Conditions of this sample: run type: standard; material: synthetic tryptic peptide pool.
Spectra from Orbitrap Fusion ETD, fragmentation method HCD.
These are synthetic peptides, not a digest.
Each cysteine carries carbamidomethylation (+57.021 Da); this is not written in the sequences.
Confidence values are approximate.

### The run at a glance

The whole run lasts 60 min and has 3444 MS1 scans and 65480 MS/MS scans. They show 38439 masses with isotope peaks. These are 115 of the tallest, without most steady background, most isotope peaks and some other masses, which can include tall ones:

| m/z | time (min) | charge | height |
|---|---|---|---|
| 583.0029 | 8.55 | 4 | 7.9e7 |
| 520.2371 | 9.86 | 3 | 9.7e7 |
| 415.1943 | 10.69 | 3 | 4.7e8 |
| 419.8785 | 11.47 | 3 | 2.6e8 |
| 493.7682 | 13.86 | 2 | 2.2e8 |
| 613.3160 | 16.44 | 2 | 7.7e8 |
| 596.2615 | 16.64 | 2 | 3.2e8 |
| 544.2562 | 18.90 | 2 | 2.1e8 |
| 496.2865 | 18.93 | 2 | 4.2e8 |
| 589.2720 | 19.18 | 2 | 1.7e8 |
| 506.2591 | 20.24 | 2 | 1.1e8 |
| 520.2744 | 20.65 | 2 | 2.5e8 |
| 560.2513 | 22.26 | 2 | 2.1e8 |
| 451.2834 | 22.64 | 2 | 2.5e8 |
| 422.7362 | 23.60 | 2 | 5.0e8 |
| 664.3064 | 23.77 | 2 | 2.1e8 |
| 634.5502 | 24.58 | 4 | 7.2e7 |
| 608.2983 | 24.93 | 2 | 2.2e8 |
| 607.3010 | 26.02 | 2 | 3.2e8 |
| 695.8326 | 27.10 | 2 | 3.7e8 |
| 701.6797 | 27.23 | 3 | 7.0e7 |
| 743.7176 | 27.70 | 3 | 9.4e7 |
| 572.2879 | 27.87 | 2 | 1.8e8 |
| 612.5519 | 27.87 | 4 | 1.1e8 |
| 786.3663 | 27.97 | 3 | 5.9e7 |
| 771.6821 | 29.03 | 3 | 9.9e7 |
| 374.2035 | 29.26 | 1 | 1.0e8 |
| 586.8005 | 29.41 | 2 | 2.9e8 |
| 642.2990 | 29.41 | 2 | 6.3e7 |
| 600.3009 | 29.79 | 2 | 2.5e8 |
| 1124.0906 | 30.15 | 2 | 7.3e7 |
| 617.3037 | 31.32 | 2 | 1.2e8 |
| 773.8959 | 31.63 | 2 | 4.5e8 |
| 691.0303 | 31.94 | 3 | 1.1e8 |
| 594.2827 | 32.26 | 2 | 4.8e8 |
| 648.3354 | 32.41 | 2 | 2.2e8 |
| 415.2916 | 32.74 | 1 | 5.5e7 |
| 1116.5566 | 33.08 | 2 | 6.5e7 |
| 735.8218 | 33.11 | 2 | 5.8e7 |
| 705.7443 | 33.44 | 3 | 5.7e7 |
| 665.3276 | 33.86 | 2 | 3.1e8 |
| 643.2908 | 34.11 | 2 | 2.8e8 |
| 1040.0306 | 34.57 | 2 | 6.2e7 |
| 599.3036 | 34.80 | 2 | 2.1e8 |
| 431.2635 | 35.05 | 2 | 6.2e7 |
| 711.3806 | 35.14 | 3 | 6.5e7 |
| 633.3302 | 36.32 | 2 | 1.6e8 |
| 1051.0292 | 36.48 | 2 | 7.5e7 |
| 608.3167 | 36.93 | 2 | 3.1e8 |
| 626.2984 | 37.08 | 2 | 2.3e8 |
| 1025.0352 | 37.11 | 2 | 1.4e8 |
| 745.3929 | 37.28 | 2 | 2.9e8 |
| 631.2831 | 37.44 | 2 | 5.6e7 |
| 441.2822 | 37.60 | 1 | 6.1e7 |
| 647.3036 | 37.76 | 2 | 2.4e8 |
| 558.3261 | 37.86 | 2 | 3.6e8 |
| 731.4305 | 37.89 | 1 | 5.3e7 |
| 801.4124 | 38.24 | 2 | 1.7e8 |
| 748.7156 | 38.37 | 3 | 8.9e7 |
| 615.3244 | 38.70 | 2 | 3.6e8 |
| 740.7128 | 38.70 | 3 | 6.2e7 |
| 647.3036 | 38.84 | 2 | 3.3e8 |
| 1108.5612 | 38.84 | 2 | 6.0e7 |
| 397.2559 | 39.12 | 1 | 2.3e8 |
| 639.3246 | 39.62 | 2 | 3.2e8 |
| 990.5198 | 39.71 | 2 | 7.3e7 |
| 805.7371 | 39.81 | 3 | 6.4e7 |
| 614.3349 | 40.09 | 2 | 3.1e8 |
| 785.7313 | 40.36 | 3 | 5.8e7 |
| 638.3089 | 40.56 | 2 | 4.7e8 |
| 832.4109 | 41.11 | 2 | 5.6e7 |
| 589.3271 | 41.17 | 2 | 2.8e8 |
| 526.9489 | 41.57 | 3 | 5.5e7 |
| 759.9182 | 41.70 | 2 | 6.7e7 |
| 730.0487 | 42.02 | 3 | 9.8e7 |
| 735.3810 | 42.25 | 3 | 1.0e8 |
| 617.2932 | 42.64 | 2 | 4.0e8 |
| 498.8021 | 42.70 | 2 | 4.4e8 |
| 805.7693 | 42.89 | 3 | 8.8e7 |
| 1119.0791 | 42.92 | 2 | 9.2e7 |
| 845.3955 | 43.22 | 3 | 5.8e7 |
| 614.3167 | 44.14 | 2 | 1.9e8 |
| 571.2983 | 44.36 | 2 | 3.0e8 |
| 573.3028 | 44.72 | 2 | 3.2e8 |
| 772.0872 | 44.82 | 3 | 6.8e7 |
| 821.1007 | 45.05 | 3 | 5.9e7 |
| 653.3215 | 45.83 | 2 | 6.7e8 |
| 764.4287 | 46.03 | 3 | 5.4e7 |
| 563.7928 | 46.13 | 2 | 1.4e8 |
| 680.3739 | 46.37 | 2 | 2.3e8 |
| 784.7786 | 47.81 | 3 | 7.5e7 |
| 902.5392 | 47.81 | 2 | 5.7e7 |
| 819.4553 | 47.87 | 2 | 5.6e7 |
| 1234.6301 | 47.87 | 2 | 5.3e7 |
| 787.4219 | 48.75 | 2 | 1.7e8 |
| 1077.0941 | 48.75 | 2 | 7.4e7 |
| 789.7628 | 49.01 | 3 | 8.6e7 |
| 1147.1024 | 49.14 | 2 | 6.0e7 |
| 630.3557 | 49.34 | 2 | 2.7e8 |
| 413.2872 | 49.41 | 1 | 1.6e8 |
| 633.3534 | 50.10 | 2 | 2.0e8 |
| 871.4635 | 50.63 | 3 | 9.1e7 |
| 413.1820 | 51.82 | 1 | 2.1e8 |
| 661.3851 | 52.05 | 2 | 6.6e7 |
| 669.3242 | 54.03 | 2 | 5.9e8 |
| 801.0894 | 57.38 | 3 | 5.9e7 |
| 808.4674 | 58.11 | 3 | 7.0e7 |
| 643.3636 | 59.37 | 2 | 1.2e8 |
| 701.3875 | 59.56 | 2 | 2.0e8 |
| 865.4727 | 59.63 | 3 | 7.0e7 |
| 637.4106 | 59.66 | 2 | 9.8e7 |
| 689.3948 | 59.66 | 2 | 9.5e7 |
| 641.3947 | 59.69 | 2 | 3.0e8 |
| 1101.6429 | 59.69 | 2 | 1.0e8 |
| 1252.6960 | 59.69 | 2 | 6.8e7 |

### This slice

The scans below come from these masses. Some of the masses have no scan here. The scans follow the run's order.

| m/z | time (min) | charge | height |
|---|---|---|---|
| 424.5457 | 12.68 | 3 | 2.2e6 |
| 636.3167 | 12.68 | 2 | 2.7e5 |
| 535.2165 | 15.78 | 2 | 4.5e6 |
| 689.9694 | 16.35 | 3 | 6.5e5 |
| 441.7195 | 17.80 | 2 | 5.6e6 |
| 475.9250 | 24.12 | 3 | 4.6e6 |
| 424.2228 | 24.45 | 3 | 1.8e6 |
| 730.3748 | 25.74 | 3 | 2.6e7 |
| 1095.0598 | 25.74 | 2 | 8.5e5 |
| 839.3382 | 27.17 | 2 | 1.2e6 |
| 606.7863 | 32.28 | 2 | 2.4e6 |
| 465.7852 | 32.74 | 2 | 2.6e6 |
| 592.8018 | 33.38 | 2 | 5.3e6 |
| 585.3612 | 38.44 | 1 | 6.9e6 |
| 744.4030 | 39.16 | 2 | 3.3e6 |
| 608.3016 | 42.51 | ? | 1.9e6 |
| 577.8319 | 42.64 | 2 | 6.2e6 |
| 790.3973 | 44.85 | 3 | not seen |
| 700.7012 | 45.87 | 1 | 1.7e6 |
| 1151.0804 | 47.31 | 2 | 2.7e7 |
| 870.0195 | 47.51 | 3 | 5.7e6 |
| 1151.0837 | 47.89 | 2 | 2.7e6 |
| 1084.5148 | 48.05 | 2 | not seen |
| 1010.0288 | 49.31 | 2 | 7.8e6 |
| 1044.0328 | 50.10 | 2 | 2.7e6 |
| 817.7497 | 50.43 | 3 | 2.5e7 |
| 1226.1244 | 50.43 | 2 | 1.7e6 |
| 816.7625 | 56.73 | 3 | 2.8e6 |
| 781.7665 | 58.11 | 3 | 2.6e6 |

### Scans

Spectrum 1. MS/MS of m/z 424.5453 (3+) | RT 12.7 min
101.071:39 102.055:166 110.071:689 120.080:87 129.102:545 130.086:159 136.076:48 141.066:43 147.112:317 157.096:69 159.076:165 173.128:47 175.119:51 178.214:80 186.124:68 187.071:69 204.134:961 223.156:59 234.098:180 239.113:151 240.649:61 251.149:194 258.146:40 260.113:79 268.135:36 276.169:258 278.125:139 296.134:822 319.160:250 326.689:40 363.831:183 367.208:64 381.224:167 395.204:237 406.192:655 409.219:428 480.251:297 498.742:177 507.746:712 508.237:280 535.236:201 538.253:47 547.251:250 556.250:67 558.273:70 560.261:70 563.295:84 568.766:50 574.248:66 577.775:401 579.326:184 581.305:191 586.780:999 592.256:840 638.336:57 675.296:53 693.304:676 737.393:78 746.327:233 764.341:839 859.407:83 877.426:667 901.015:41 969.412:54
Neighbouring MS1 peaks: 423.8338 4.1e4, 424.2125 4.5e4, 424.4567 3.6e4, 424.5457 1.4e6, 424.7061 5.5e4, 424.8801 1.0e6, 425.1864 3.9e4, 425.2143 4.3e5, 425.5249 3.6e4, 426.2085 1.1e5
Fragment assignments: [(147.112, "y1"), (204.134, "y2"), (319.160, "y3"), (406.192, "y4"), (535.236, "y5"), (592.256, "y6"), (693.304, "y7"), (764.341, "y8"), (877.426, "y9"), (507.746, "y10(2+)"), (558.273, "y11(2+)"), (586.780, "y12(2+)"), (157.096, "b2"), (258.146, "b3"), (395.204, "b4"), (579.326, "b6"), (737.393, "b8"), (130.086, "y1-NH3"), (186.124, "y2-H2O"), (574.248, "y6-H2O"), (675.296, "y7-H2O"), (746.327, "y8-H2O"), (859.407, "y9-H2O"), (498.742, "y10-H2O(2+)"), (577.775, "y12-H2O(2+)"), (129.102, "a2"), (367.208, "a4"), (141.066, "int. GT-H2O"), (159.076, "int. GT"), (187.071, "int. GE"), (223.156, "int. HL-CO"), (239.113, "int. TH"), (251.149, "int. HL"), (278.125, "int. GTH-H2O"), (296.134, "int. GTH"), (409.219, "int. GTHL"), (102.055, "Imm-E"), (110.071, "Imm-H")]
Best match: VGTHLATGESDGK - 0.99

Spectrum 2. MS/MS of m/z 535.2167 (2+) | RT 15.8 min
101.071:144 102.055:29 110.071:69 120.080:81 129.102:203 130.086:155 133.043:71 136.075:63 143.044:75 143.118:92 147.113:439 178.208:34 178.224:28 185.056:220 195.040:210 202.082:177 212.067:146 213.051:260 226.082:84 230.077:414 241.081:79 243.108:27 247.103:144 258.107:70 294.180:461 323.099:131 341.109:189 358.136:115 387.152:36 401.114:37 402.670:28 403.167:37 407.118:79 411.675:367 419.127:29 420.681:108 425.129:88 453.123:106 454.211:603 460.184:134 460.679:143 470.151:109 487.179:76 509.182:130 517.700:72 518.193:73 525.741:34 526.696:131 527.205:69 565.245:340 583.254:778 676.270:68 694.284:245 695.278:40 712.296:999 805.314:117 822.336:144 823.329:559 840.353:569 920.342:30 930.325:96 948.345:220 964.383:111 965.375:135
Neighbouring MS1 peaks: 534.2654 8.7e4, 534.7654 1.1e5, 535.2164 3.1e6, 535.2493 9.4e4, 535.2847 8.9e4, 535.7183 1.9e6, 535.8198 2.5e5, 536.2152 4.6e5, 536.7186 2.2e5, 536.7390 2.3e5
Fragment assignments: [(147.113, "y1"), (294.180, "y2"), (454.211, "y3"), (583.254, "y4"), (712.296, "y5"), (840.353, "y6"), (420.681, "y6(2+)"), (230.077, "b2"), (358.136, "b3"), (487.179, "b4"), (129.102, "y1-H2O"), (130.086, "y1-NH3"), (565.245, "y4-H2O"), (694.284, "y5-H2O"), (823.329, "y6-NH3"), (411.675, "y6-H2O(2+)"), (212.067, "b2-H2O"), (213.051, "b2-NH3"), (341.109, "b3-NH3"), (470.151, "b4-NH3"), (202.082, "a2"), (243.108, "int. NQ"), (258.107, "int. QE"), (387.152, "int. QEE"), (401.114, "int. EEC-H2O"), (419.127, "int. EEC"), (101.071, "Imm-Q"), (102.055, "Imm-E"), (120.080, "Imm-F"), (133.043, "Imm-C(cam)"), (695.278, "y5-H2O iso1")]
Best match: DNQEECFK - 0.99

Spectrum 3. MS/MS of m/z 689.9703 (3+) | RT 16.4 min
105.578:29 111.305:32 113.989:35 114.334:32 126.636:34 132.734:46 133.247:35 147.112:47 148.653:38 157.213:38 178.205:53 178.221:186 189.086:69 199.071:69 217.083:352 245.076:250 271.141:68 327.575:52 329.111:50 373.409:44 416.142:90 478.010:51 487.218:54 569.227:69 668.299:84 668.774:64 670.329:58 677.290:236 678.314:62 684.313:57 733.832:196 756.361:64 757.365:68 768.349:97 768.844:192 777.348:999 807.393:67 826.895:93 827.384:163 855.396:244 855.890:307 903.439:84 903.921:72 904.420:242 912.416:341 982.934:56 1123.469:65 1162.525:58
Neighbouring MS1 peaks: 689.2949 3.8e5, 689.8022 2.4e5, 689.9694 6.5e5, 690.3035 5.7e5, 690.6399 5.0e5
Fragment assignments: [(670.329, "y5"), (807.393, "y6"), (1123.469, "y9"), (677.290, "y11(2+)"), (733.832, "y12(2+)"), (777.348, "y13(2+)"), (826.895, "y14(2+)"), (855.396, "y15(2+)"), (912.416, "y16(2+)"), (245.076, "b2"), (416.142, "b4"), (668.299, "y11-H2O(2+)"), (668.774, "y11-NH3(2+)"), (768.349, "y13-H2O(2+)"), (768.844, "y13-NH3(2+)"), (217.083, "a2"), (271.141, "int. NGV"), (827.384, "y14(2+) iso1"), (855.890, "y15(2+) iso1")]
Best match: DENGVSLTENSDHTEHQR - 0.99

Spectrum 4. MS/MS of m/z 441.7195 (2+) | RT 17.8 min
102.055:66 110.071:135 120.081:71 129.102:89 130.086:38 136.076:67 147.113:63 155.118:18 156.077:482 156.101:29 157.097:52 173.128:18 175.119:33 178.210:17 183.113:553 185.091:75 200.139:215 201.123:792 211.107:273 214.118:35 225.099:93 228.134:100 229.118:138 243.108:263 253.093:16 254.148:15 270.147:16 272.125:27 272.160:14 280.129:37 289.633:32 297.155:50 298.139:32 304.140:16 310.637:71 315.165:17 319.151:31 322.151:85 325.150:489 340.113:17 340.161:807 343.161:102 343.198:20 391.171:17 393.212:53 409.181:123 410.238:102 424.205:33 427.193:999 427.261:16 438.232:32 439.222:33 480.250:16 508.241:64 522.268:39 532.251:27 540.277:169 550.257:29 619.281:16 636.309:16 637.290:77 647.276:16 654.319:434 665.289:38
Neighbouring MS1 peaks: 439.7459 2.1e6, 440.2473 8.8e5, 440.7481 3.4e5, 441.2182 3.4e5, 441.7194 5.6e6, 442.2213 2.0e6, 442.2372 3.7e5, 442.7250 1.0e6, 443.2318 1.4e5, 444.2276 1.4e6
Fragment assignments: [(156.077, "y1"), (243.108, "y2"), (340.161, "y3"), (427.193, "y4"), (540.277, "y5"), (654.319, "y6"), (229.118, "b2"), (343.161, "b3"), (225.099, "y2-H2O"), (322.151, "y3-H2O"), (409.181, "y4-H2O"), (522.268, "y5-H2O"), (636.309, "y6-H2O"), (637.290, "y6-NH3"), (319.151, "y6-NH3(2+)"), (211.107, "b2-H2O"), (325.150, "b3-H2O"), (438.232, "b4-H2O"), (439.222, "b4-NH3"), (102.055, "a1"), (201.123, "a2"), (315.165, "a3"), (157.097, "int. SP-CO"), (185.091, "int. SP"), (200.139, "int. NI-CO"), (214.118, "int. VN"), (228.134, "int. NI"), (272.125, "int. SPS"), (110.071, "Imm-H")]
Best match: EVNISPSH - 0.99

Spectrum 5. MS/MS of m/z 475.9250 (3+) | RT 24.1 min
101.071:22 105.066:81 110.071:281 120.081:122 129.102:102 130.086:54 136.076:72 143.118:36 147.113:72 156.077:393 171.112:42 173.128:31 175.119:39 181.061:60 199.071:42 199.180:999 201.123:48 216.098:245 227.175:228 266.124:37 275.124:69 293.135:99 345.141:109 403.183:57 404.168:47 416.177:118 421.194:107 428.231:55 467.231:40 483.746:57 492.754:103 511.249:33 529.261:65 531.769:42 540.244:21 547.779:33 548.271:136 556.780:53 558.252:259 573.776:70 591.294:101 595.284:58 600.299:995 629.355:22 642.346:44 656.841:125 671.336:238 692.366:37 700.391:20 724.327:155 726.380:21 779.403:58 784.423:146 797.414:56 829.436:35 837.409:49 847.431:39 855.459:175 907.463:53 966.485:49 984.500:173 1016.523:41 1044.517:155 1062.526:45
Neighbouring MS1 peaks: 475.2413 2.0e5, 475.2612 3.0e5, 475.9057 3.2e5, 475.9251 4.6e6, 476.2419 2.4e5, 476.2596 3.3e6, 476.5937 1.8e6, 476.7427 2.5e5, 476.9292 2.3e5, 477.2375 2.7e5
Fragment assignments: [(156.077, "y1"), (293.135, "y2"), (421.194, "y3"), (558.252, "y4"), (671.336, "y5"), (784.423, "y6"), (855.459, "y7"), (428.231, "y7(2+)"), (984.500, "y8"), (492.754, "y8(2+)"), (556.780, "y9(2+)"), (600.299, "y10(2+)"), (656.841, "y11(2+)"), (227.175, "b2"), (642.346, "b6"), (275.124, "y2-H2O"), (403.183, "y3-H2O"), (404.168, "y3-NH3"), (540.244, "y4-H2O"), (966.485, "y8-H2O"), (483.746, "y8-H2O(2+)"), (547.779, "y9-H2O(2+)"), (548.271, "y9-NH3(2+)"), (591.294, "y10-H2O(2+)"), (199.180, "a2"), (173.128, "int. IS-CO"), (201.123, "int. IS"), (216.098, "int. SQ"), (266.124, "int. HQ"), (345.141, "int. SQE"), (416.177, "int. SQEA"), (101.071, "Imm-Q"), (110.071, "Imm-H")]
Best match: LISQEALLHQHH - 0.99

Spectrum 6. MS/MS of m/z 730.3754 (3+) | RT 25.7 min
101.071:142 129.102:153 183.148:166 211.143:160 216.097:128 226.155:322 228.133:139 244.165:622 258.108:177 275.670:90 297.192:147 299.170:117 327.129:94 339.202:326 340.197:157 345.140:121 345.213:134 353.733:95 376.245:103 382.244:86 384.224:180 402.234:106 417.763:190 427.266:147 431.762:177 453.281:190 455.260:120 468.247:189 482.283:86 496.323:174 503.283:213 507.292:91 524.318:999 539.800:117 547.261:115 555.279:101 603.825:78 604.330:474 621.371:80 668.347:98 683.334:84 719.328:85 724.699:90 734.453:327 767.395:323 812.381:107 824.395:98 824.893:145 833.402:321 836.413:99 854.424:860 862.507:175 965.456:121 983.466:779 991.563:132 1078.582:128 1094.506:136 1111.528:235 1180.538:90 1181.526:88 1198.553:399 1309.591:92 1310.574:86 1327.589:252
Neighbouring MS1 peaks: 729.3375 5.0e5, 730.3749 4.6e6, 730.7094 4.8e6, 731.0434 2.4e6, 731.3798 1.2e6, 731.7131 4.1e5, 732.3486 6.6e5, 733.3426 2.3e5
Fragment assignments: [(244.165, "y2"), (345.213, "y3"), (402.234, "y4"), (503.283, "y5"), (604.330, "y6"), (767.395, "y7"), (854.424, "y8"), (983.466, "y9"), (1111.528, "y10"), (1198.553, "y11"), (1327.589, "y12"), (833.402, "y15(2+)"), (226.155, "b2"), (340.197, "b3"), (453.281, "b4"), (524.318, "b5"), (621.371, "b6"), (734.453, "b7"), (862.507, "b8"), (431.762, "b8(2+)"), (991.563, "b9"), (1078.582, "b10"), (539.800, "b10(2+)"), (603.825, "b11(2+)"), (668.347, "b12(2+)"), (129.102, "y1-H2O"), (384.224, "y4-H2O"), (836.413, "y8-H2O"), (965.456, "y9-H2O"), (1094.506, "y10-NH3"), (547.261, "y10-H2O(2+)"), (1180.538, "y11-H2O"), (1181.526, "y11-NH3"), (1309.591, "y12-H2O"), (1310.574, "y12-NH3"), (719.328, "y13-H2O(2+)"), (824.395, "y15-H2O(2+)"), (824.893, "y15-NH3(2+)"), (507.292, "b5-NH3"), (496.323, "a5"), (724.699, "precursor-NH3(3+)"), (183.148, "int. PL-CO"), (211.143, "int. PL"), (216.097, "int. SQ"), (228.133, "int. NL"), (258.108, "int. QE"), (299.170, "int. NLA"), (327.129, "int. QES-H2O"), (339.202, "int. PLQ"), (345.140, "int. QES"), (427.266, "int. KNLA"), (468.247, "int. PLQE"), (555.279, "int. PLQES"), (683.334, "int. PLQESQ"), (101.071, "Imm-Q")]
Best match: PKNLAPLQESQESYTTGTPK - 0.99

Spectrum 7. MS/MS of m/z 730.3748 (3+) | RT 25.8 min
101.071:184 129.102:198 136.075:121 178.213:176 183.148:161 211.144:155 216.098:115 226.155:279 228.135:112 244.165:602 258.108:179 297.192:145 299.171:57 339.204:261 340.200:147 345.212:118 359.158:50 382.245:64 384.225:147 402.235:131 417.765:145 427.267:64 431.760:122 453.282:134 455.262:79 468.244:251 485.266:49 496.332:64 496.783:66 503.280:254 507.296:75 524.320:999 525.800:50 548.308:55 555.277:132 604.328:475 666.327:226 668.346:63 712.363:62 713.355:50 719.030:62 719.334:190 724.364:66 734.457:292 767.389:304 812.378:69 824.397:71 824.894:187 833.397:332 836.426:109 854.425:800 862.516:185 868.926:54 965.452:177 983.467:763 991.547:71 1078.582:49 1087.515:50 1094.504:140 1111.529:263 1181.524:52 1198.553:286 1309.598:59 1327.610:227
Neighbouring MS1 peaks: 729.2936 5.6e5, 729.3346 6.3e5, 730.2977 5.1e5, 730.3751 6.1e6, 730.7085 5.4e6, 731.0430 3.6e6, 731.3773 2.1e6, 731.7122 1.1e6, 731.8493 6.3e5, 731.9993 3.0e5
The same precursor as scan 6 and at about the same time. Recurring here: that scan's y6, y7, y8, y9, y10, y11, y12 and y15(2+).
Fragment assignments: [(244.165, "y2"), (345.212, "y3"), (402.235, "y4"), (503.280, "y5"), (604.328, "y6"), (767.389, "y7"), (854.425, "y8"), (983.467, "y9"), (1111.529, "y10"), (1198.553, "y11"), (1327.610, "y12"), (833.397, "y15(2+)"), (868.926, "y16(2+)"), (226.155, "b2"), (340.200, "b3"), (453.282, "b4"), (524.320, "b5"), (734.457, "b7"), (862.516, "b8"), (431.760, "b8(2+)"), (991.547, "b9"), (1078.582, "b10"), (668.346, "b12(2+)"), (129.102, "y1-H2O"), (384.225, "y4-H2O"), (485.266, "y5-H2O"), (836.426, "y8-H2O"), (965.452, "y9-H2O"), (1094.504, "y10-NH3"), (1181.524, "y11-NH3"), (1309.598, "y12-H2O"), (719.334, "y13-H2O(2+)"), (824.397, "y15-H2O(2+)"), (824.894, "y15-NH3(2+)"), (507.296, "b5-NH3"), (724.364, "precursor-H2O(3+)"), (183.148, "int. PL-CO"), (211.144, "int. PL"), (216.098, "int. SQ"), (228.135, "int. NL"), (258.108, "int. QE"), (299.171, "int. NLA"), (339.204, "int. PLQ"), (427.267, "int. KNLA"), (468.244, "int. PLQE"), (555.277, "int. PLQES"), (101.071, "Imm-Q"), (136.075, "Imm-Y")]
Best match: PKNLAPLQESQESYTTGTPK - 0.99

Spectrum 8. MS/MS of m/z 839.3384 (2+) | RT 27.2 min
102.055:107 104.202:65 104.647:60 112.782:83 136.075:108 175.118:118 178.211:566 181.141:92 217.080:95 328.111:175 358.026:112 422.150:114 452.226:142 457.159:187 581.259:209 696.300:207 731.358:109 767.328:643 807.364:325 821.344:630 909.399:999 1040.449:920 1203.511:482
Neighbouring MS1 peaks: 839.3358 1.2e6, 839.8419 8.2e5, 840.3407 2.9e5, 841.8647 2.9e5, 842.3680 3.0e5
Fragment assignments: [(175.118, "y1"), (452.226, "y3"), (581.259, "y4"), (696.300, "y5"), (767.328, "y6"), (909.399, "y8"), (1040.449, "y9"), (1203.511, "y10"), (217.080, "b2"), (821.344, "y7-NH3"), (328.111, "b3-H2O"), (457.159, "b4-H2O"), (102.055, "a1"), (422.150, "int. EEY"), (136.075, "Imm-Y")]
Best match: ESEEYMAAADEYNR - 0.99

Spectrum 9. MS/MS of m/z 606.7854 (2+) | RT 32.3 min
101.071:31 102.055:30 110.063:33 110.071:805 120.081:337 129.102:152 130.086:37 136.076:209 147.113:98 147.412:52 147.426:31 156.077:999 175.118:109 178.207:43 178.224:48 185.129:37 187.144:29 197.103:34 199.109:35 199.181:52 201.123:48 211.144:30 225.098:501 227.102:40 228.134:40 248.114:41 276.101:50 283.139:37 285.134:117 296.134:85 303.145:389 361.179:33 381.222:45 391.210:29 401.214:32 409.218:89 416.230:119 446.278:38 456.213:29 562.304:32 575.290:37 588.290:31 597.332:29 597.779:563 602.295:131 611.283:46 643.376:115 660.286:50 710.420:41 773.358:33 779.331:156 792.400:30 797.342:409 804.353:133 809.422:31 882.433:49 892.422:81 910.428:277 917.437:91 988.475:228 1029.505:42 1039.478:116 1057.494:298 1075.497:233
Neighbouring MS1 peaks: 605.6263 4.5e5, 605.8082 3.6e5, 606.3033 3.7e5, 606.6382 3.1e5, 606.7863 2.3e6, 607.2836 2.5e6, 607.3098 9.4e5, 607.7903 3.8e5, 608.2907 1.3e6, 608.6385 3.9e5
Fragment assignments: [(156.077, "y1"), (303.145, "y2"), (416.230, "y3"), (602.295, "y5"), (804.353, "y7"), (917.437, "y8"), (988.475, "y9"), (1075.497, "y10"), (225.098, "b2"), (296.134, "b3"), (409.218, "b4"), (611.283, "b6"), (797.342, "b8"), (910.428, "b9"), (1057.494, "b10"), (285.134, "y2-H2O"), (391.210, "b4-H2O"), (779.331, "b8-H2O"), (892.422, "b9-H2O"), (1039.478, "b10-H2O"), (197.103, "a2"), (381.222, "a4"), (882.433, "a9"), (1029.505, "a10"), (597.779, "precursor-H2O(2+)"), (185.129, "int. AL"), (201.123, "int. LS"), (110.071, "Imm-H"), (120.081, "Imm-F")]
Best match: HSALSDADIFH - 0.99

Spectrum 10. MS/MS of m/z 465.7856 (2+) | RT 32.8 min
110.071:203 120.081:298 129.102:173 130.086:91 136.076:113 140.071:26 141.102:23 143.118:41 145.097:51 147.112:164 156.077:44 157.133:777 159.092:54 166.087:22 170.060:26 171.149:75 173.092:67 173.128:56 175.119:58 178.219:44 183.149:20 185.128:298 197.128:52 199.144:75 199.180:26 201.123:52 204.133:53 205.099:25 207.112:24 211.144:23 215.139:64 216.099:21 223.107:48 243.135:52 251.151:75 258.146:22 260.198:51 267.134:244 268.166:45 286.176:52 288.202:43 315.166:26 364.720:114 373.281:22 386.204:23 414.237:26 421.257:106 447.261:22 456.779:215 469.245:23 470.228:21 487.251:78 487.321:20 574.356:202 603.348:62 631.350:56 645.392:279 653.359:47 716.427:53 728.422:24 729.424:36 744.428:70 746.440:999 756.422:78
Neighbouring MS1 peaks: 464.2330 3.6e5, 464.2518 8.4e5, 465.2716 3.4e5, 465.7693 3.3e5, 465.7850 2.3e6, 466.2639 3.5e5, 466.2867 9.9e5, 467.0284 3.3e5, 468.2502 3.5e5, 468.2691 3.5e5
Fragment assignments: [(147.112, "y1"), (260.198, "y2"), (373.281, "y3"), (487.321, "y4"), (574.356, "y5"), (645.392, "y6"), (746.440, "y7"), (185.128, "b2"), (286.176, "b3"), (129.102, "y1-H2O"), (130.086, "y1-NH3"), (364.720, "y7-H2O(2+)"), (421.257, "y8-H2O(2+)"), (268.166, "b3-H2O"), (653.359, "b7-H2O"), (157.133, "a2"), (456.779, "precursor-H2O(2+)"), (145.097, "int. TA-CO"), (173.092, "int. TA"), (197.128, "int. LT-H2O"), (215.139, "int. LT"), (315.166, "int. SNL"), (386.204, "int. ASNL")]
Best match: ALTASNLLK - 0.99

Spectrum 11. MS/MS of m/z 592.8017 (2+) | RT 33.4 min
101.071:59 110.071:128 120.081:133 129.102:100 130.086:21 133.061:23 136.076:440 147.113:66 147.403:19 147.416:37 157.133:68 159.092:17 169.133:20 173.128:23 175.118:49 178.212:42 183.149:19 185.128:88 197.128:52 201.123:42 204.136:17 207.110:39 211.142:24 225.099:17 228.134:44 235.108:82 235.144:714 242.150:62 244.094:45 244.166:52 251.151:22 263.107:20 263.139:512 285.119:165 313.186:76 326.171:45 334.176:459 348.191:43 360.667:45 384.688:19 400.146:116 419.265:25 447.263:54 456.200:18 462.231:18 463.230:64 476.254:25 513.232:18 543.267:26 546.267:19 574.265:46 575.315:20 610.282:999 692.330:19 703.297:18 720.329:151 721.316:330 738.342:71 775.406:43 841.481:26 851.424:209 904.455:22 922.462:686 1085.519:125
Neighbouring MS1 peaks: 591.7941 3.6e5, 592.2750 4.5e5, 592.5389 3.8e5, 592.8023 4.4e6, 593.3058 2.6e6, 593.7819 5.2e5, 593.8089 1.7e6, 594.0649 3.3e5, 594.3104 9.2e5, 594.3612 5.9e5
Fragment assignments: [(285.119, "y2"), (400.146, "y3"), (513.232, "y4"), (610.282, "y5"), (738.342, "y6"), (851.424, "y7"), (922.462, "y8"), (1085.519, "y9"), (543.267, "y9(2+)"), (263.139, "b2"), (334.176, "b3"), (447.263, "b4"), (575.315, "b5"), (720.329, "y6-H2O"), (721.316, "y6-NH3"), (360.667, "y6-H2O(2+)"), (904.455, "y8-H2O"), (235.144, "a2"), (419.265, "a4"), (157.133, "int. AL-CO"), (183.149, "int. PL-CO"), (185.128, "int. AL"), (207.110, "int. YA-CO"), (211.142, "int. PL"), (235.108, "int. YA"), (242.150, "int. LQ"), (313.186, "int. ALQ"), (326.171, "int. PLD"), (348.191, "int. YAL"), (463.230, "int. PLDH"), (476.254, "int. YALQ"), (101.071, "Imm-Q"), (110.071, "Imm-H"), (136.076, "Imm-Y")]
Best match: VYALQPLDHE - 0.99

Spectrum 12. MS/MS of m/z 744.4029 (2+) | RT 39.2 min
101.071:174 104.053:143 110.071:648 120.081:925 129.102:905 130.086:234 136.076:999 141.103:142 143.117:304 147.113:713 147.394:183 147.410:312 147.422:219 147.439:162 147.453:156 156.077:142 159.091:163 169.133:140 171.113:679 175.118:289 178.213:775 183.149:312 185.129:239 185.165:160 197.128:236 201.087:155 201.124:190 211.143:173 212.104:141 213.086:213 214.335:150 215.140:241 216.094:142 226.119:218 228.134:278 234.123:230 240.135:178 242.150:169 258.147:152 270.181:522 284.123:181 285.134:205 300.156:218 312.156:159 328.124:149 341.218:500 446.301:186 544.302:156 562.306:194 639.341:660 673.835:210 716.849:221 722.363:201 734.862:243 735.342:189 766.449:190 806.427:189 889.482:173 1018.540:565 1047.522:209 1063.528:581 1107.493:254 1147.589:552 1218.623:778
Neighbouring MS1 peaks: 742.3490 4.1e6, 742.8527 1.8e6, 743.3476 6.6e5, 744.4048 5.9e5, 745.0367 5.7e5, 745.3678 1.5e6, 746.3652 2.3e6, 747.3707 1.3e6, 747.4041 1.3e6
Fragment assignments: [(147.113, "y1"), (446.301, "y4"), (1018.540, "y9"), (1147.589, "y10"), (1218.623, "y11"), (171.113, "b2"), (270.181, "b3"), (341.218, "b4"), (129.102, "y1-H2O"), (130.086, "y1-NH3"), (143.117, "a2"), (300.156, "int. VAE"), (101.071, "Imm-Q")]
Best match: GLVAEEDLQSLSVK - 0.99

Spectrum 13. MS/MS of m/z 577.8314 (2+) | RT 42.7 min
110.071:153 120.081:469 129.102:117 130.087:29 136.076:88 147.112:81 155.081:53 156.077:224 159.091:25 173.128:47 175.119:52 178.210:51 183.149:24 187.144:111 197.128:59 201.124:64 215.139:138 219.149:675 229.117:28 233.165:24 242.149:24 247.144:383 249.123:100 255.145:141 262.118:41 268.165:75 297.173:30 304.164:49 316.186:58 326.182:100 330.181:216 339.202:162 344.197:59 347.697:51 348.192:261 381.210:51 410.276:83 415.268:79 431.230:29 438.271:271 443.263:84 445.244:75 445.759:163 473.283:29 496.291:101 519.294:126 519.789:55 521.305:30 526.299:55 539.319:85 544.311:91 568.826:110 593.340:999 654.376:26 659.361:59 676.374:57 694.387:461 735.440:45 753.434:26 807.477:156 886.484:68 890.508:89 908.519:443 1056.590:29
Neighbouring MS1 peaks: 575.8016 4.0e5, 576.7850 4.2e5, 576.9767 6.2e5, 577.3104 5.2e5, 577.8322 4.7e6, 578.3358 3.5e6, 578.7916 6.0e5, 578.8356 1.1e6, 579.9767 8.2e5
Fragment assignments: [(156.077, "y1"), (255.145, "y2"), (326.182, "y3"), (496.291, "y5"), (593.340, "y6"), (297.173, "y6(2+)"), (694.387, "y7"), (347.697, "y7(2+)"), (807.477, "y8"), (908.519, "y9"), (247.144, "b2"), (348.192, "b3"), (676.374, "y7-H2O"), (890.508, "y9-H2O"), (445.759, "y9-H2O(2+)"), (519.294, "y10-H2O(2+)"), (330.181, "b3-H2O"), (443.263, "b4-H2O"), (544.311, "b5-H2O"), (219.149, "a2"), (568.826, "precursor-H2O(2+)"), (155.081, "int. PG"), (187.144, "int. TL-CO"), (197.128, "int. TL-H2O"), (215.139, "int. TL"), (242.149, "int. GLA"), (249.123, "int. FT"), (268.165, "int. PGL"), (316.186, "int. TLT"), (339.202, "int. PGLA"), (438.271, "int. PGLAV"), (110.071, "Imm-H"), (120.081, "Imm-F"), (519.789, "y10-H2O(2+) iso1")]
Best match: VFTLTPGLAVH - 0.99

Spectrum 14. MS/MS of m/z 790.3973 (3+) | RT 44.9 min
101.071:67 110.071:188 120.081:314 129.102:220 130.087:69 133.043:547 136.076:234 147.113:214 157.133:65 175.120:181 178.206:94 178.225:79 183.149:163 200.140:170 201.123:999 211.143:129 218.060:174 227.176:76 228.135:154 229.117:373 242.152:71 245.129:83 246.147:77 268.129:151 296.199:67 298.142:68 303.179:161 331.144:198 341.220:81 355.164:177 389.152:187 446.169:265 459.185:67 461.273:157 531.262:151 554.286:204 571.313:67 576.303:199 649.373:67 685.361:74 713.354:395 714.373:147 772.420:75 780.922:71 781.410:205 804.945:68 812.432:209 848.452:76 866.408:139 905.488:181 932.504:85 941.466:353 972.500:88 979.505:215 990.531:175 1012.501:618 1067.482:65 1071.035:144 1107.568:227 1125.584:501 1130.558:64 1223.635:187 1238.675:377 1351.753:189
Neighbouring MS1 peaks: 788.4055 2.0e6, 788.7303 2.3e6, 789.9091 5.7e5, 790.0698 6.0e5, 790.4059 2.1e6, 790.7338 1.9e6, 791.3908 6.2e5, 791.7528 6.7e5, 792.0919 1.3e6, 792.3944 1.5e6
Fragment assignments: [(147.113, "y1"), (461.273, "y4"), (576.303, "y5"), (713.354, "y6"), (812.432, "y7"), (941.466, "y8"), (1012.501, "y9"), (1125.584, "y10"), (1238.675, "y11"), (1351.753, "y12"), (804.945, "y14(2+)"), (848.452, "y15(2+)"), (905.488, "y16(2+)"), (990.531, "y18(2+)"), (229.117, "b2"), (389.152, "b3"), (446.169, "b4"), (129.102, "y1-H2O"), (130.087, "y1-NH3"), (1107.568, "y10-H2O"), (554.286, "y10-H2O(2+)"), (201.123, "a2"), (200.140, "int. LN-CO"), (218.060, "int. CG"), (227.176, "int. IL"), (228.135, "int. LN"), (242.152, "int. QI"), (331.144, "int. LCG"), (459.185, "int. NSEQ"), (101.071, "Imm-Q"), (110.071, "Imm-H"), (133.043, "Imm-C(cam)")]
Best match: DLCGLNSEQILLAEVHDSNIK at M+1 - 0.95

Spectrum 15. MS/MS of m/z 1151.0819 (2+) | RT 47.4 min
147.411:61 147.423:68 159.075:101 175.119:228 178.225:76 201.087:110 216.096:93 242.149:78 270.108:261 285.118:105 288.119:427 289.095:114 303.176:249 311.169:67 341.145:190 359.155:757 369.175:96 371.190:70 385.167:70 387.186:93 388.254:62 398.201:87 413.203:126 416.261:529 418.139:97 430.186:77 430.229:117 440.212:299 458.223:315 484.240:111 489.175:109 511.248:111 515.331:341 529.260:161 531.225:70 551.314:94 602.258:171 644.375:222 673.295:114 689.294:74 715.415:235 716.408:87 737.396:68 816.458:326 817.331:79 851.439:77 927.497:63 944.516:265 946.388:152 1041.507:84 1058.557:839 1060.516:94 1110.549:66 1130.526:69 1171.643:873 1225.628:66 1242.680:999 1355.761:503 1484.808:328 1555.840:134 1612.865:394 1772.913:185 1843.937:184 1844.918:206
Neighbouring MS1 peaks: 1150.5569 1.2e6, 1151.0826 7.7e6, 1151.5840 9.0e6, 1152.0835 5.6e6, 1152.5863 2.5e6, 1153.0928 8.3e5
Fragment assignments: [(175.119, "y1"), (303.176, "y2"), (416.261, "y3"), (515.331, "y4"), (644.375, "y5"), (715.415, "y6"), (816.458, "y7"), (944.516, "y8"), (1058.557, "y9"), (1171.643, "y10"), (1242.680, "y11"), (1355.761, "y12"), (1484.808, "y13"), (1555.840, "y14"), (1612.865, "y15"), (1772.913, "y16"), (1843.937, "y17"), (159.075, "b2"), (288.119, "b3"), (359.155, "b4"), (458.223, "b5"), (529.260, "b6"), (689.294, "b7"), (946.388, "b10"), (1130.526, "b12"), (927.497, "y8-NH3"), (270.108, "b3-H2O"), (341.145, "b4-H2O"), (440.212, "b5-H2O"), (511.248, "b6-H2O"), (430.229, "a5"), (201.087, "int. EA"), (242.149, "int. LQ"), (289.095, "int. ACG"), (371.190, "int. EAVA"), (387.186, "int. SEAV"), (418.139, "int. CGAE"), (430.186, "int. QTAE"), (716.408, "y6 iso1"), (1844.918, "y17 iso1")]
Best match: ASEAVACGAELALNQTAEVLQR - 0.99

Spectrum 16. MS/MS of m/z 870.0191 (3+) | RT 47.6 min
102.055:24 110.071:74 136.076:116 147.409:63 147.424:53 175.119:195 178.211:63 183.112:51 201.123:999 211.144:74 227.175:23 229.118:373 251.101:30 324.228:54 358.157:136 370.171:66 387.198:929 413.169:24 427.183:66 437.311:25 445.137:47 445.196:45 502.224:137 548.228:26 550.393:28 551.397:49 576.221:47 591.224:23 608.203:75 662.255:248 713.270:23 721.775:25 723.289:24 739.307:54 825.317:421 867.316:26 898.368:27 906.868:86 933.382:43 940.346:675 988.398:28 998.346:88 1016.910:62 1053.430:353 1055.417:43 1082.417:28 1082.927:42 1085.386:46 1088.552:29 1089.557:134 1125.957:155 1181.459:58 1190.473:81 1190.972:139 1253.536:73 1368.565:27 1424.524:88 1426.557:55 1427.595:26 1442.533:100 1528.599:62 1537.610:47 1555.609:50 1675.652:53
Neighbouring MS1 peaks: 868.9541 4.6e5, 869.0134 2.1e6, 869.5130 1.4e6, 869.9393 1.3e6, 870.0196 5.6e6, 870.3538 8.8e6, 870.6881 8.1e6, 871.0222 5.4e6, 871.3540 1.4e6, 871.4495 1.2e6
Fragment assignments: [(175.119, "y1"), (387.198, "y3"), (502.224, "y4"), (662.255, "y5"), (825.317, "y6"), (413.169, "y6(2+)"), (940.346, "y7"), (1053.430, "y8"), (1253.536, "y10"), (1368.565, "y11"), (1528.599, "y12"), (1675.652, "y13"), (906.868, "y14(2+)"), (988.398, "y15(2+)"), (1016.910, "y16(2+)"), (1082.417, "y17(2+)"), (1125.957, "y18(2+)"), (1190.473, "y19(2+)"), (229.118, "b2"), (358.157, "b3"), (445.196, "b4"), (576.221, "b5"), (933.382, "b8"), (1442.533, "b12"), (721.775, "b12(2+)"), (1555.609, "b13"), (370.171, "y3-NH3"), (898.368, "y14-NH3(2+)"), (1181.459, "y19-H2O(2+)"), (427.183, "b4-H2O"), (1424.524, "b12-H2O"), (1537.610, "b13-H2O"), (201.123, "a2"), (227.175, "int. LL"), (102.055, "Imm-E"), (110.071, "Imm-H"), (136.076, "Imm-Y"), (1082.927, "y17(2+) iso1"), (1190.972, "y19(2+) iso1")]
Best match: DLESMGYHFCDSLLDYCDPDR - 0.99

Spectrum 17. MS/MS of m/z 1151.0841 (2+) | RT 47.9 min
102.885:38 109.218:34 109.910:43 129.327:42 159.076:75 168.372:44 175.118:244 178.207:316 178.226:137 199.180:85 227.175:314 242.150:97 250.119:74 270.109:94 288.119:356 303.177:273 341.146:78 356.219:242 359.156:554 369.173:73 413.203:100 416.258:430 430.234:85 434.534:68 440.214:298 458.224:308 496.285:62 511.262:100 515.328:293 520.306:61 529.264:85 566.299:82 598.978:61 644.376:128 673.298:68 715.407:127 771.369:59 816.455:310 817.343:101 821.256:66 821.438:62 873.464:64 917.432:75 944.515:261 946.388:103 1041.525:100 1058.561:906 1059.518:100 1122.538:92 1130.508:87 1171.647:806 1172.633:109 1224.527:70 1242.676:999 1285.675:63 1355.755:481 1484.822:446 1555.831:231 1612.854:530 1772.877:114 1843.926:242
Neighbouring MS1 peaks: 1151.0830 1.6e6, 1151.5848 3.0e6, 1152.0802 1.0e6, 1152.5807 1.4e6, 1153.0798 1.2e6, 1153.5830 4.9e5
The same precursor as scan 15 and at about the same time. The peaks in common include scan 15's y10, y11, y12, y13, y14, y15, y16 and y17.
Fragment assignments: [(175.118, "y1"), (303.177, "y2"), (416.258, "y3"), (515.328, "y4"), (644.376, "y5"), (715.407, "y6"), (816.455, "y7"), (944.515, "y8"), (1058.561, "y9"), (1171.647, "y10"), (1242.676, "y11"), (1355.755, "y12"), (1484.822, "y13"), (1555.831, "y14"), (1612.854, "y15"), (1772.877, "y16"), (1843.926, "y17"), (159.076, "b2"), (288.119, "b3"), (359.156, "b4"), (458.224, "b5"), (529.264, "b6"), (817.343, "b9"), (946.388, "b10"), (1130.508, "b12"), (1041.525, "y9-NH3"), (270.109, "b3-H2O"), (341.146, "b4-H2O"), (440.214, "b5-H2O"), (430.234, "a5"), (242.150, "int. LQ"), (1172.633, "y10 iso1")]
Best match: ASEAVACGAELALNQTAEVLQR - 0.99

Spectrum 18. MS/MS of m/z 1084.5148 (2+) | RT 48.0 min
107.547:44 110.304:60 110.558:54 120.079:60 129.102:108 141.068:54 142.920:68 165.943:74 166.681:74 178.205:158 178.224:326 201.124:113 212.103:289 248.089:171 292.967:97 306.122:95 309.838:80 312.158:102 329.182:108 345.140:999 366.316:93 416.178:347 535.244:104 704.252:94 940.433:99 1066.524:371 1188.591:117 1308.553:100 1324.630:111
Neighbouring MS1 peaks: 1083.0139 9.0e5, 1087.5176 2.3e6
Fragment assignments: [(248.089, "y2"), (345.140, "y3"), (416.178, "y4"), (201.124, "b2"), (329.182, "b3"), (1324.630, "b11"), (312.158, "b3-NH3"), (212.103, "int. PN")]
Best match: SLQELEELNMHLSDIAPND - 0.90

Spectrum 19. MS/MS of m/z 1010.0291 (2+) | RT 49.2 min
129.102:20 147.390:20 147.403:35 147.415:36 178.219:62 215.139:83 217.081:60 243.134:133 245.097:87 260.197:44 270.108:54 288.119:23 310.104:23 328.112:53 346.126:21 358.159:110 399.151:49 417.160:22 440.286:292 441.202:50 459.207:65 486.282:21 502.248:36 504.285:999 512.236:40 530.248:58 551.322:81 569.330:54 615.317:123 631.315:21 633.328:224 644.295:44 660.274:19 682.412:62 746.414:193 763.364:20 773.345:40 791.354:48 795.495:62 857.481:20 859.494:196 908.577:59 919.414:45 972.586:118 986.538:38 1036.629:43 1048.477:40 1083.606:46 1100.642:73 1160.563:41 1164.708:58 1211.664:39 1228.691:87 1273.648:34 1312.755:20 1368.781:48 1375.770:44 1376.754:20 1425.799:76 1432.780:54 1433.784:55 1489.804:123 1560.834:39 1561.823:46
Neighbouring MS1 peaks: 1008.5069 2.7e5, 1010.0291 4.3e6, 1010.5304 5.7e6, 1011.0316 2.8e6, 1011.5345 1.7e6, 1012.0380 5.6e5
Fragment assignments: [(260.197, "y2"), (504.285, "y4"), (633.328, "y5"), (746.414, "y6"), (859.494, "y7"), (972.586, "y8"), (1100.642, "y9"), (1228.691, "y10"), (1375.770, "y11"), (1432.780, "y12"), (1489.804, "y13"), (1560.834, "y14"), (243.134, "b2"), (358.159, "b3"), (459.207, "b4"), (530.248, "b5"), (644.295, "b7"), (791.354, "b8"), (919.414, "b9"), (1160.563, "b11"), (1273.648, "b12"), (129.102, "y1-H2O"), (440.286, "y4-CH4SO"), (569.330, "y5-CH4SO"), (615.317, "y5-H2O"), (682.412, "y6-CH4SO"), (795.495, "y7-CH4SO"), (908.577, "y8-CH4SO"), (1036.629, "y9-CH4SO"), (1083.606, "y9-NH3"), (1164.708, "y10-CH4SO"), (1211.664, "y10-NH3"), (1368.781, "y12-CH4SO"), (1425.799, "y13-CH4SO"), (441.202, "b4-H2O"), (512.236, "b5-H2O"), (773.345, "b8-H2O"), (215.139, "a2"), (502.248, "a5"), (763.364, "a8"), (217.081, "int. DT"), (245.097, "int. PM(+15.99)"), (270.108, "int. DTA-H2O"), (288.119, "int. DTA"), (328.112, "int. EDT-H2O"), (346.126, "int. EDT"), (417.160, "int. EDTA"), (1376.754, "y11 iso1"), (1433.784, "y12 iso1"), (1561.823, "y14 iso1")]
Best match: LEDTAGGFQQLLLEPM(+15.99)LK - 0.99

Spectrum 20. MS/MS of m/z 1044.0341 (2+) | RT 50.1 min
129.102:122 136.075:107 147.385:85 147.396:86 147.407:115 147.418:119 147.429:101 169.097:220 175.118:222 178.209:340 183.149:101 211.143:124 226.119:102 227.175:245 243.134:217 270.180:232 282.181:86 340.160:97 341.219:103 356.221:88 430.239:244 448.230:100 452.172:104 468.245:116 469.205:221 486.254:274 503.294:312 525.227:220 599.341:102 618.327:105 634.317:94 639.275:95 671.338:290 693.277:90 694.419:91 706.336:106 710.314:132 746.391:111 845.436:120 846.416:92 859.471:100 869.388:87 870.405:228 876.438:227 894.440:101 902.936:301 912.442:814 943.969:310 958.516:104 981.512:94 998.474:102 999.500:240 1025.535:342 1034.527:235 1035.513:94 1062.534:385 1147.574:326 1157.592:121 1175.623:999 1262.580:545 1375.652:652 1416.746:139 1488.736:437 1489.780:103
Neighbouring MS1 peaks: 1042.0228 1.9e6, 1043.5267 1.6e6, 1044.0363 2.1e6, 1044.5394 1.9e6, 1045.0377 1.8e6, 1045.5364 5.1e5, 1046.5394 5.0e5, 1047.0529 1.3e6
Fragment assignments: [(671.338, "y7"), (912.442, "y10"), (1025.535, "y11"), (448.230, "b5"), (634.317, "b6"), (876.438, "b8"), (1062.534, "b10"), (1175.623, "b11"), (1416.746, "b14"), (894.440, "y10-H2O"), (1035.513, "precursor-NH3(2+)"), (469.205, "int. PADNA"), (525.227, "int. PGSPAD")]
Best match: GHGPVWIESVLPGSPADNAAL - 0.90

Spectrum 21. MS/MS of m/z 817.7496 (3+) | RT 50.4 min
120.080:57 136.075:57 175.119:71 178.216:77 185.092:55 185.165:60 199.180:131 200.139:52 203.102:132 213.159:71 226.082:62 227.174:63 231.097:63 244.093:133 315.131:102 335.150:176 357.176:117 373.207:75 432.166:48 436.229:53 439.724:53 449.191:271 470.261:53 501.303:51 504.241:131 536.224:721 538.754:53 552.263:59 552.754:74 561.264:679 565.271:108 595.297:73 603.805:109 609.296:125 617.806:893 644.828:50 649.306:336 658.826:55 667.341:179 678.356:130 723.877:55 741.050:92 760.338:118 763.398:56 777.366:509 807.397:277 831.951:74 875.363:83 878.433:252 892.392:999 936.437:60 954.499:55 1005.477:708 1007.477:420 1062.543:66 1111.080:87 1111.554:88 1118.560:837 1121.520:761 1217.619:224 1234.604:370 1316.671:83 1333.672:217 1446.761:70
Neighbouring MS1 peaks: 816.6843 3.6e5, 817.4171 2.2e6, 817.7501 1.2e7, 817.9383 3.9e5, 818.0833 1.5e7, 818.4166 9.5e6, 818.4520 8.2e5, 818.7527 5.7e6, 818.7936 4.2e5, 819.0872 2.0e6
Fragment assignments: [(175.119, "y1"), (335.150, "y2"), (449.191, "y3"), (536.224, "y4"), (649.306, "y5"), (777.366, "y6"), (892.392, "y7"), (1005.477, "y8"), (1118.560, "y9"), (1217.619, "y10"), (436.229, "b4"), (565.271, "b5"), (678.356, "b6"), (807.397, "b7"), (878.433, "b8"), (439.724, "b8(2+)"), (1007.477, "b9"), (504.241, "b9(2+)"), (1121.520, "b10"), (561.264, "b10(2+)"), (1234.604, "b11"), (617.806, "b11(2+)"), (1333.672, "b12"), (667.341, "b12(2+)"), (1446.761, "b13"), (723.877, "b13(2+)"), (432.166, "y3-NH3"), (760.338, "y6-NH3"), (875.363, "y7-NH3"), (552.263, "b10-H2O(2+)"), (552.754, "b10-NH3(2+)"), (658.826, "b12-NH3(2+)"), (185.165, "int. LV-CO"), (199.180, "int. LI-CO"), (213.159, "int. LV"), (226.082, "int. EN-H2O"), (227.174, "int. LI"), (244.093, "int. EN"), (315.131, "int. AEN"), (357.176, "int. ENL"), (470.261, "int. LIDQ")]
Best match: NAIHELEAENLVLIDQLSNCR - 0.99

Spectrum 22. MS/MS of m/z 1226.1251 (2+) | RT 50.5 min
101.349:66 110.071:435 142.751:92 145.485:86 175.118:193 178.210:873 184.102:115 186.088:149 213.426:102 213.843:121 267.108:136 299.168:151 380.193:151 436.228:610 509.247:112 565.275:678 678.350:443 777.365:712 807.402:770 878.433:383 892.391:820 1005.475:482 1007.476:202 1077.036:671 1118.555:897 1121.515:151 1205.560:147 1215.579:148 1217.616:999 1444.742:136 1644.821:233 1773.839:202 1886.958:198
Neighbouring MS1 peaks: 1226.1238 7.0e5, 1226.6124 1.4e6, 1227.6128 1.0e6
The same neutral mass as scan 21, in a different charge state and at about the same time. Shared peaks include that scan's b9, b10, y1, y6, y7, y8, y9 and y10.
Fragment assignments: [(175.118, "y1"), (777.365, "y6"), (892.391, "y7"), (1005.475, "y8"), (1118.555, "y9"), (1217.616, "y10"), (1444.742, "y12"), (1644.821, "y14"), (1773.839, "y15"), (1886.958, "y16"), (1077.036, "y18(2+)"), (186.088, "b2"), (299.168, "b3"), (436.228, "b4"), (565.275, "b5"), (678.350, "b6"), (807.402, "b7"), (878.433, "b8"), (1007.476, "b9"), (1121.515, "b10"), (267.108, "int. HE"), (380.193, "int. IHE"), (110.071, "Imm-H")]
Best match: NAIHELEAENLVLIDQLSNCR - 0.99

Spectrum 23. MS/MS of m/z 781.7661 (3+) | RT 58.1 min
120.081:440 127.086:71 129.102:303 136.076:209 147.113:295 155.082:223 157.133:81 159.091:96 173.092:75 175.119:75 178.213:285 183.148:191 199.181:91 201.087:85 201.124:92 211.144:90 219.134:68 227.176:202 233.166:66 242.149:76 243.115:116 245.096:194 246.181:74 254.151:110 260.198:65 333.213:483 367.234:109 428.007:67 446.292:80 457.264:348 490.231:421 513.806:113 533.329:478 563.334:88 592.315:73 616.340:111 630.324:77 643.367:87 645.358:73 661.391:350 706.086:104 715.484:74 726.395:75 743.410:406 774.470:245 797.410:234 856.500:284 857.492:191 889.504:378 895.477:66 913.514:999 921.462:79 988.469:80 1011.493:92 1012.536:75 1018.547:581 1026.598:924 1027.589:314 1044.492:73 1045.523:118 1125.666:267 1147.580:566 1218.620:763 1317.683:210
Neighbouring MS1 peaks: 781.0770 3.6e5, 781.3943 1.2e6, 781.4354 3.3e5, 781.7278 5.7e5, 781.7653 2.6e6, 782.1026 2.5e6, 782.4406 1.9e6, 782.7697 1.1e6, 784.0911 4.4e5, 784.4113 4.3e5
Relative to scan 12, this peptide measures about 855.49 Da heavier. The peaks in common include scan 12's y1, y4, y9, y10 and y11. Moved by the same mass: that scan's b2 to 1026.598 (b9 here), b3 to 1125.666 (b10 here).
Fragment assignments: [(147.113, "y1"), (246.181, "y2"), (333.213, "y3"), (446.292, "y4"), (533.329, "y5"), (661.391, "y6"), (774.470, "y7"), (889.504, "y8"), (1018.547, "y9"), (1147.580, "y10"), (1218.620, "y11"), (1317.683, "y12"), (857.492, "y16(2+)"), (630.324, "b5"), (743.410, "b6"), (856.500, "b7"), (913.514, "b8"), (457.264, "b8(2+)"), (1026.598, "b9"), (513.806, "b9(2+)"), (1125.666, "b10"), (563.334, "b10(2+)"), (129.102, "y1-H2O"), (643.367, "y6-H2O"), (120.081, "b2-H2O(2+)"), (726.395, "b6-NH3"), (173.092, "int. AE-CO"), (199.181, "int. II-CO"), (201.087, "int. AE"), (201.124, "int. SL"), (227.176, "int. II"), (242.149, "int. LQ"), (1027.589, "b9 iso1")]
Best match: KQMIEIIGLVAEEDLQSLSVK - 0.99

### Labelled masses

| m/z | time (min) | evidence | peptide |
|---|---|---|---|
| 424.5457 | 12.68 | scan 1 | VGTHLATGESDGK |
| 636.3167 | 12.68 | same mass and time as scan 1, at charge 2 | VGTHLATGESDGK |
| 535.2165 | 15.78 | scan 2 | DNQEECFK |
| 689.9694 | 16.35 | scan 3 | DENGVSLTENSDHTEHQR |
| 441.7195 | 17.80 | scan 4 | EVNISPSH |
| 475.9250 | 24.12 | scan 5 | LISQEALLHQHH |
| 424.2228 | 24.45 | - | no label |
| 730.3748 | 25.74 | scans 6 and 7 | PKNLAPLQESQESYTTGTPK |
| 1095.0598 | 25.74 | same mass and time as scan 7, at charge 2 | PKNLAPLQESQESYTTGTPK |
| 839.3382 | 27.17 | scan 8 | ESEEYMAAADEYNR |
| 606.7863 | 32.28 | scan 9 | HSALSDADIFH |
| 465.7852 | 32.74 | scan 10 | ALTASNLLK |
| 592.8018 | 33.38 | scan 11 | VYALQPLDHE |
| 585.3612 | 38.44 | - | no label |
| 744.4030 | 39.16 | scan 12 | GLVAEEDLQSLSVK |
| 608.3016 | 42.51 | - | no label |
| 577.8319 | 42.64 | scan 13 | VFTLTPGLAVH |
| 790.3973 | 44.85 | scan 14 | DLCGLNSEQILLAEVHDSNIK at M+1 |
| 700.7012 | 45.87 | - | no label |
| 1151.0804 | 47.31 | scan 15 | ASEAVACGAELALNQTAEVLQR |
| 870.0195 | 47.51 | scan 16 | DLESMGYHFCDSLLDYCDPDR |
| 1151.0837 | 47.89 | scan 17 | ASEAVACGAELALNQTAEVLQR |
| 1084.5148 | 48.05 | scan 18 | SLQELEELNMHLSDIAPND |
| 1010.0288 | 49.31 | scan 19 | LEDTAGGFQQLLLEPM(+15.99)LK |
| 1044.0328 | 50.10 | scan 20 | GHGPVWIESVLPGSPADNAAL |
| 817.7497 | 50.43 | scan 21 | NAIHELEAENLVLIDQLSNCR |
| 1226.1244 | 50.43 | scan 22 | NAIHELEAENLVLIDQLSNCR |
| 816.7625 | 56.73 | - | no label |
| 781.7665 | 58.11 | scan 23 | KQMIEIIGLVAEEDLQSLSVK |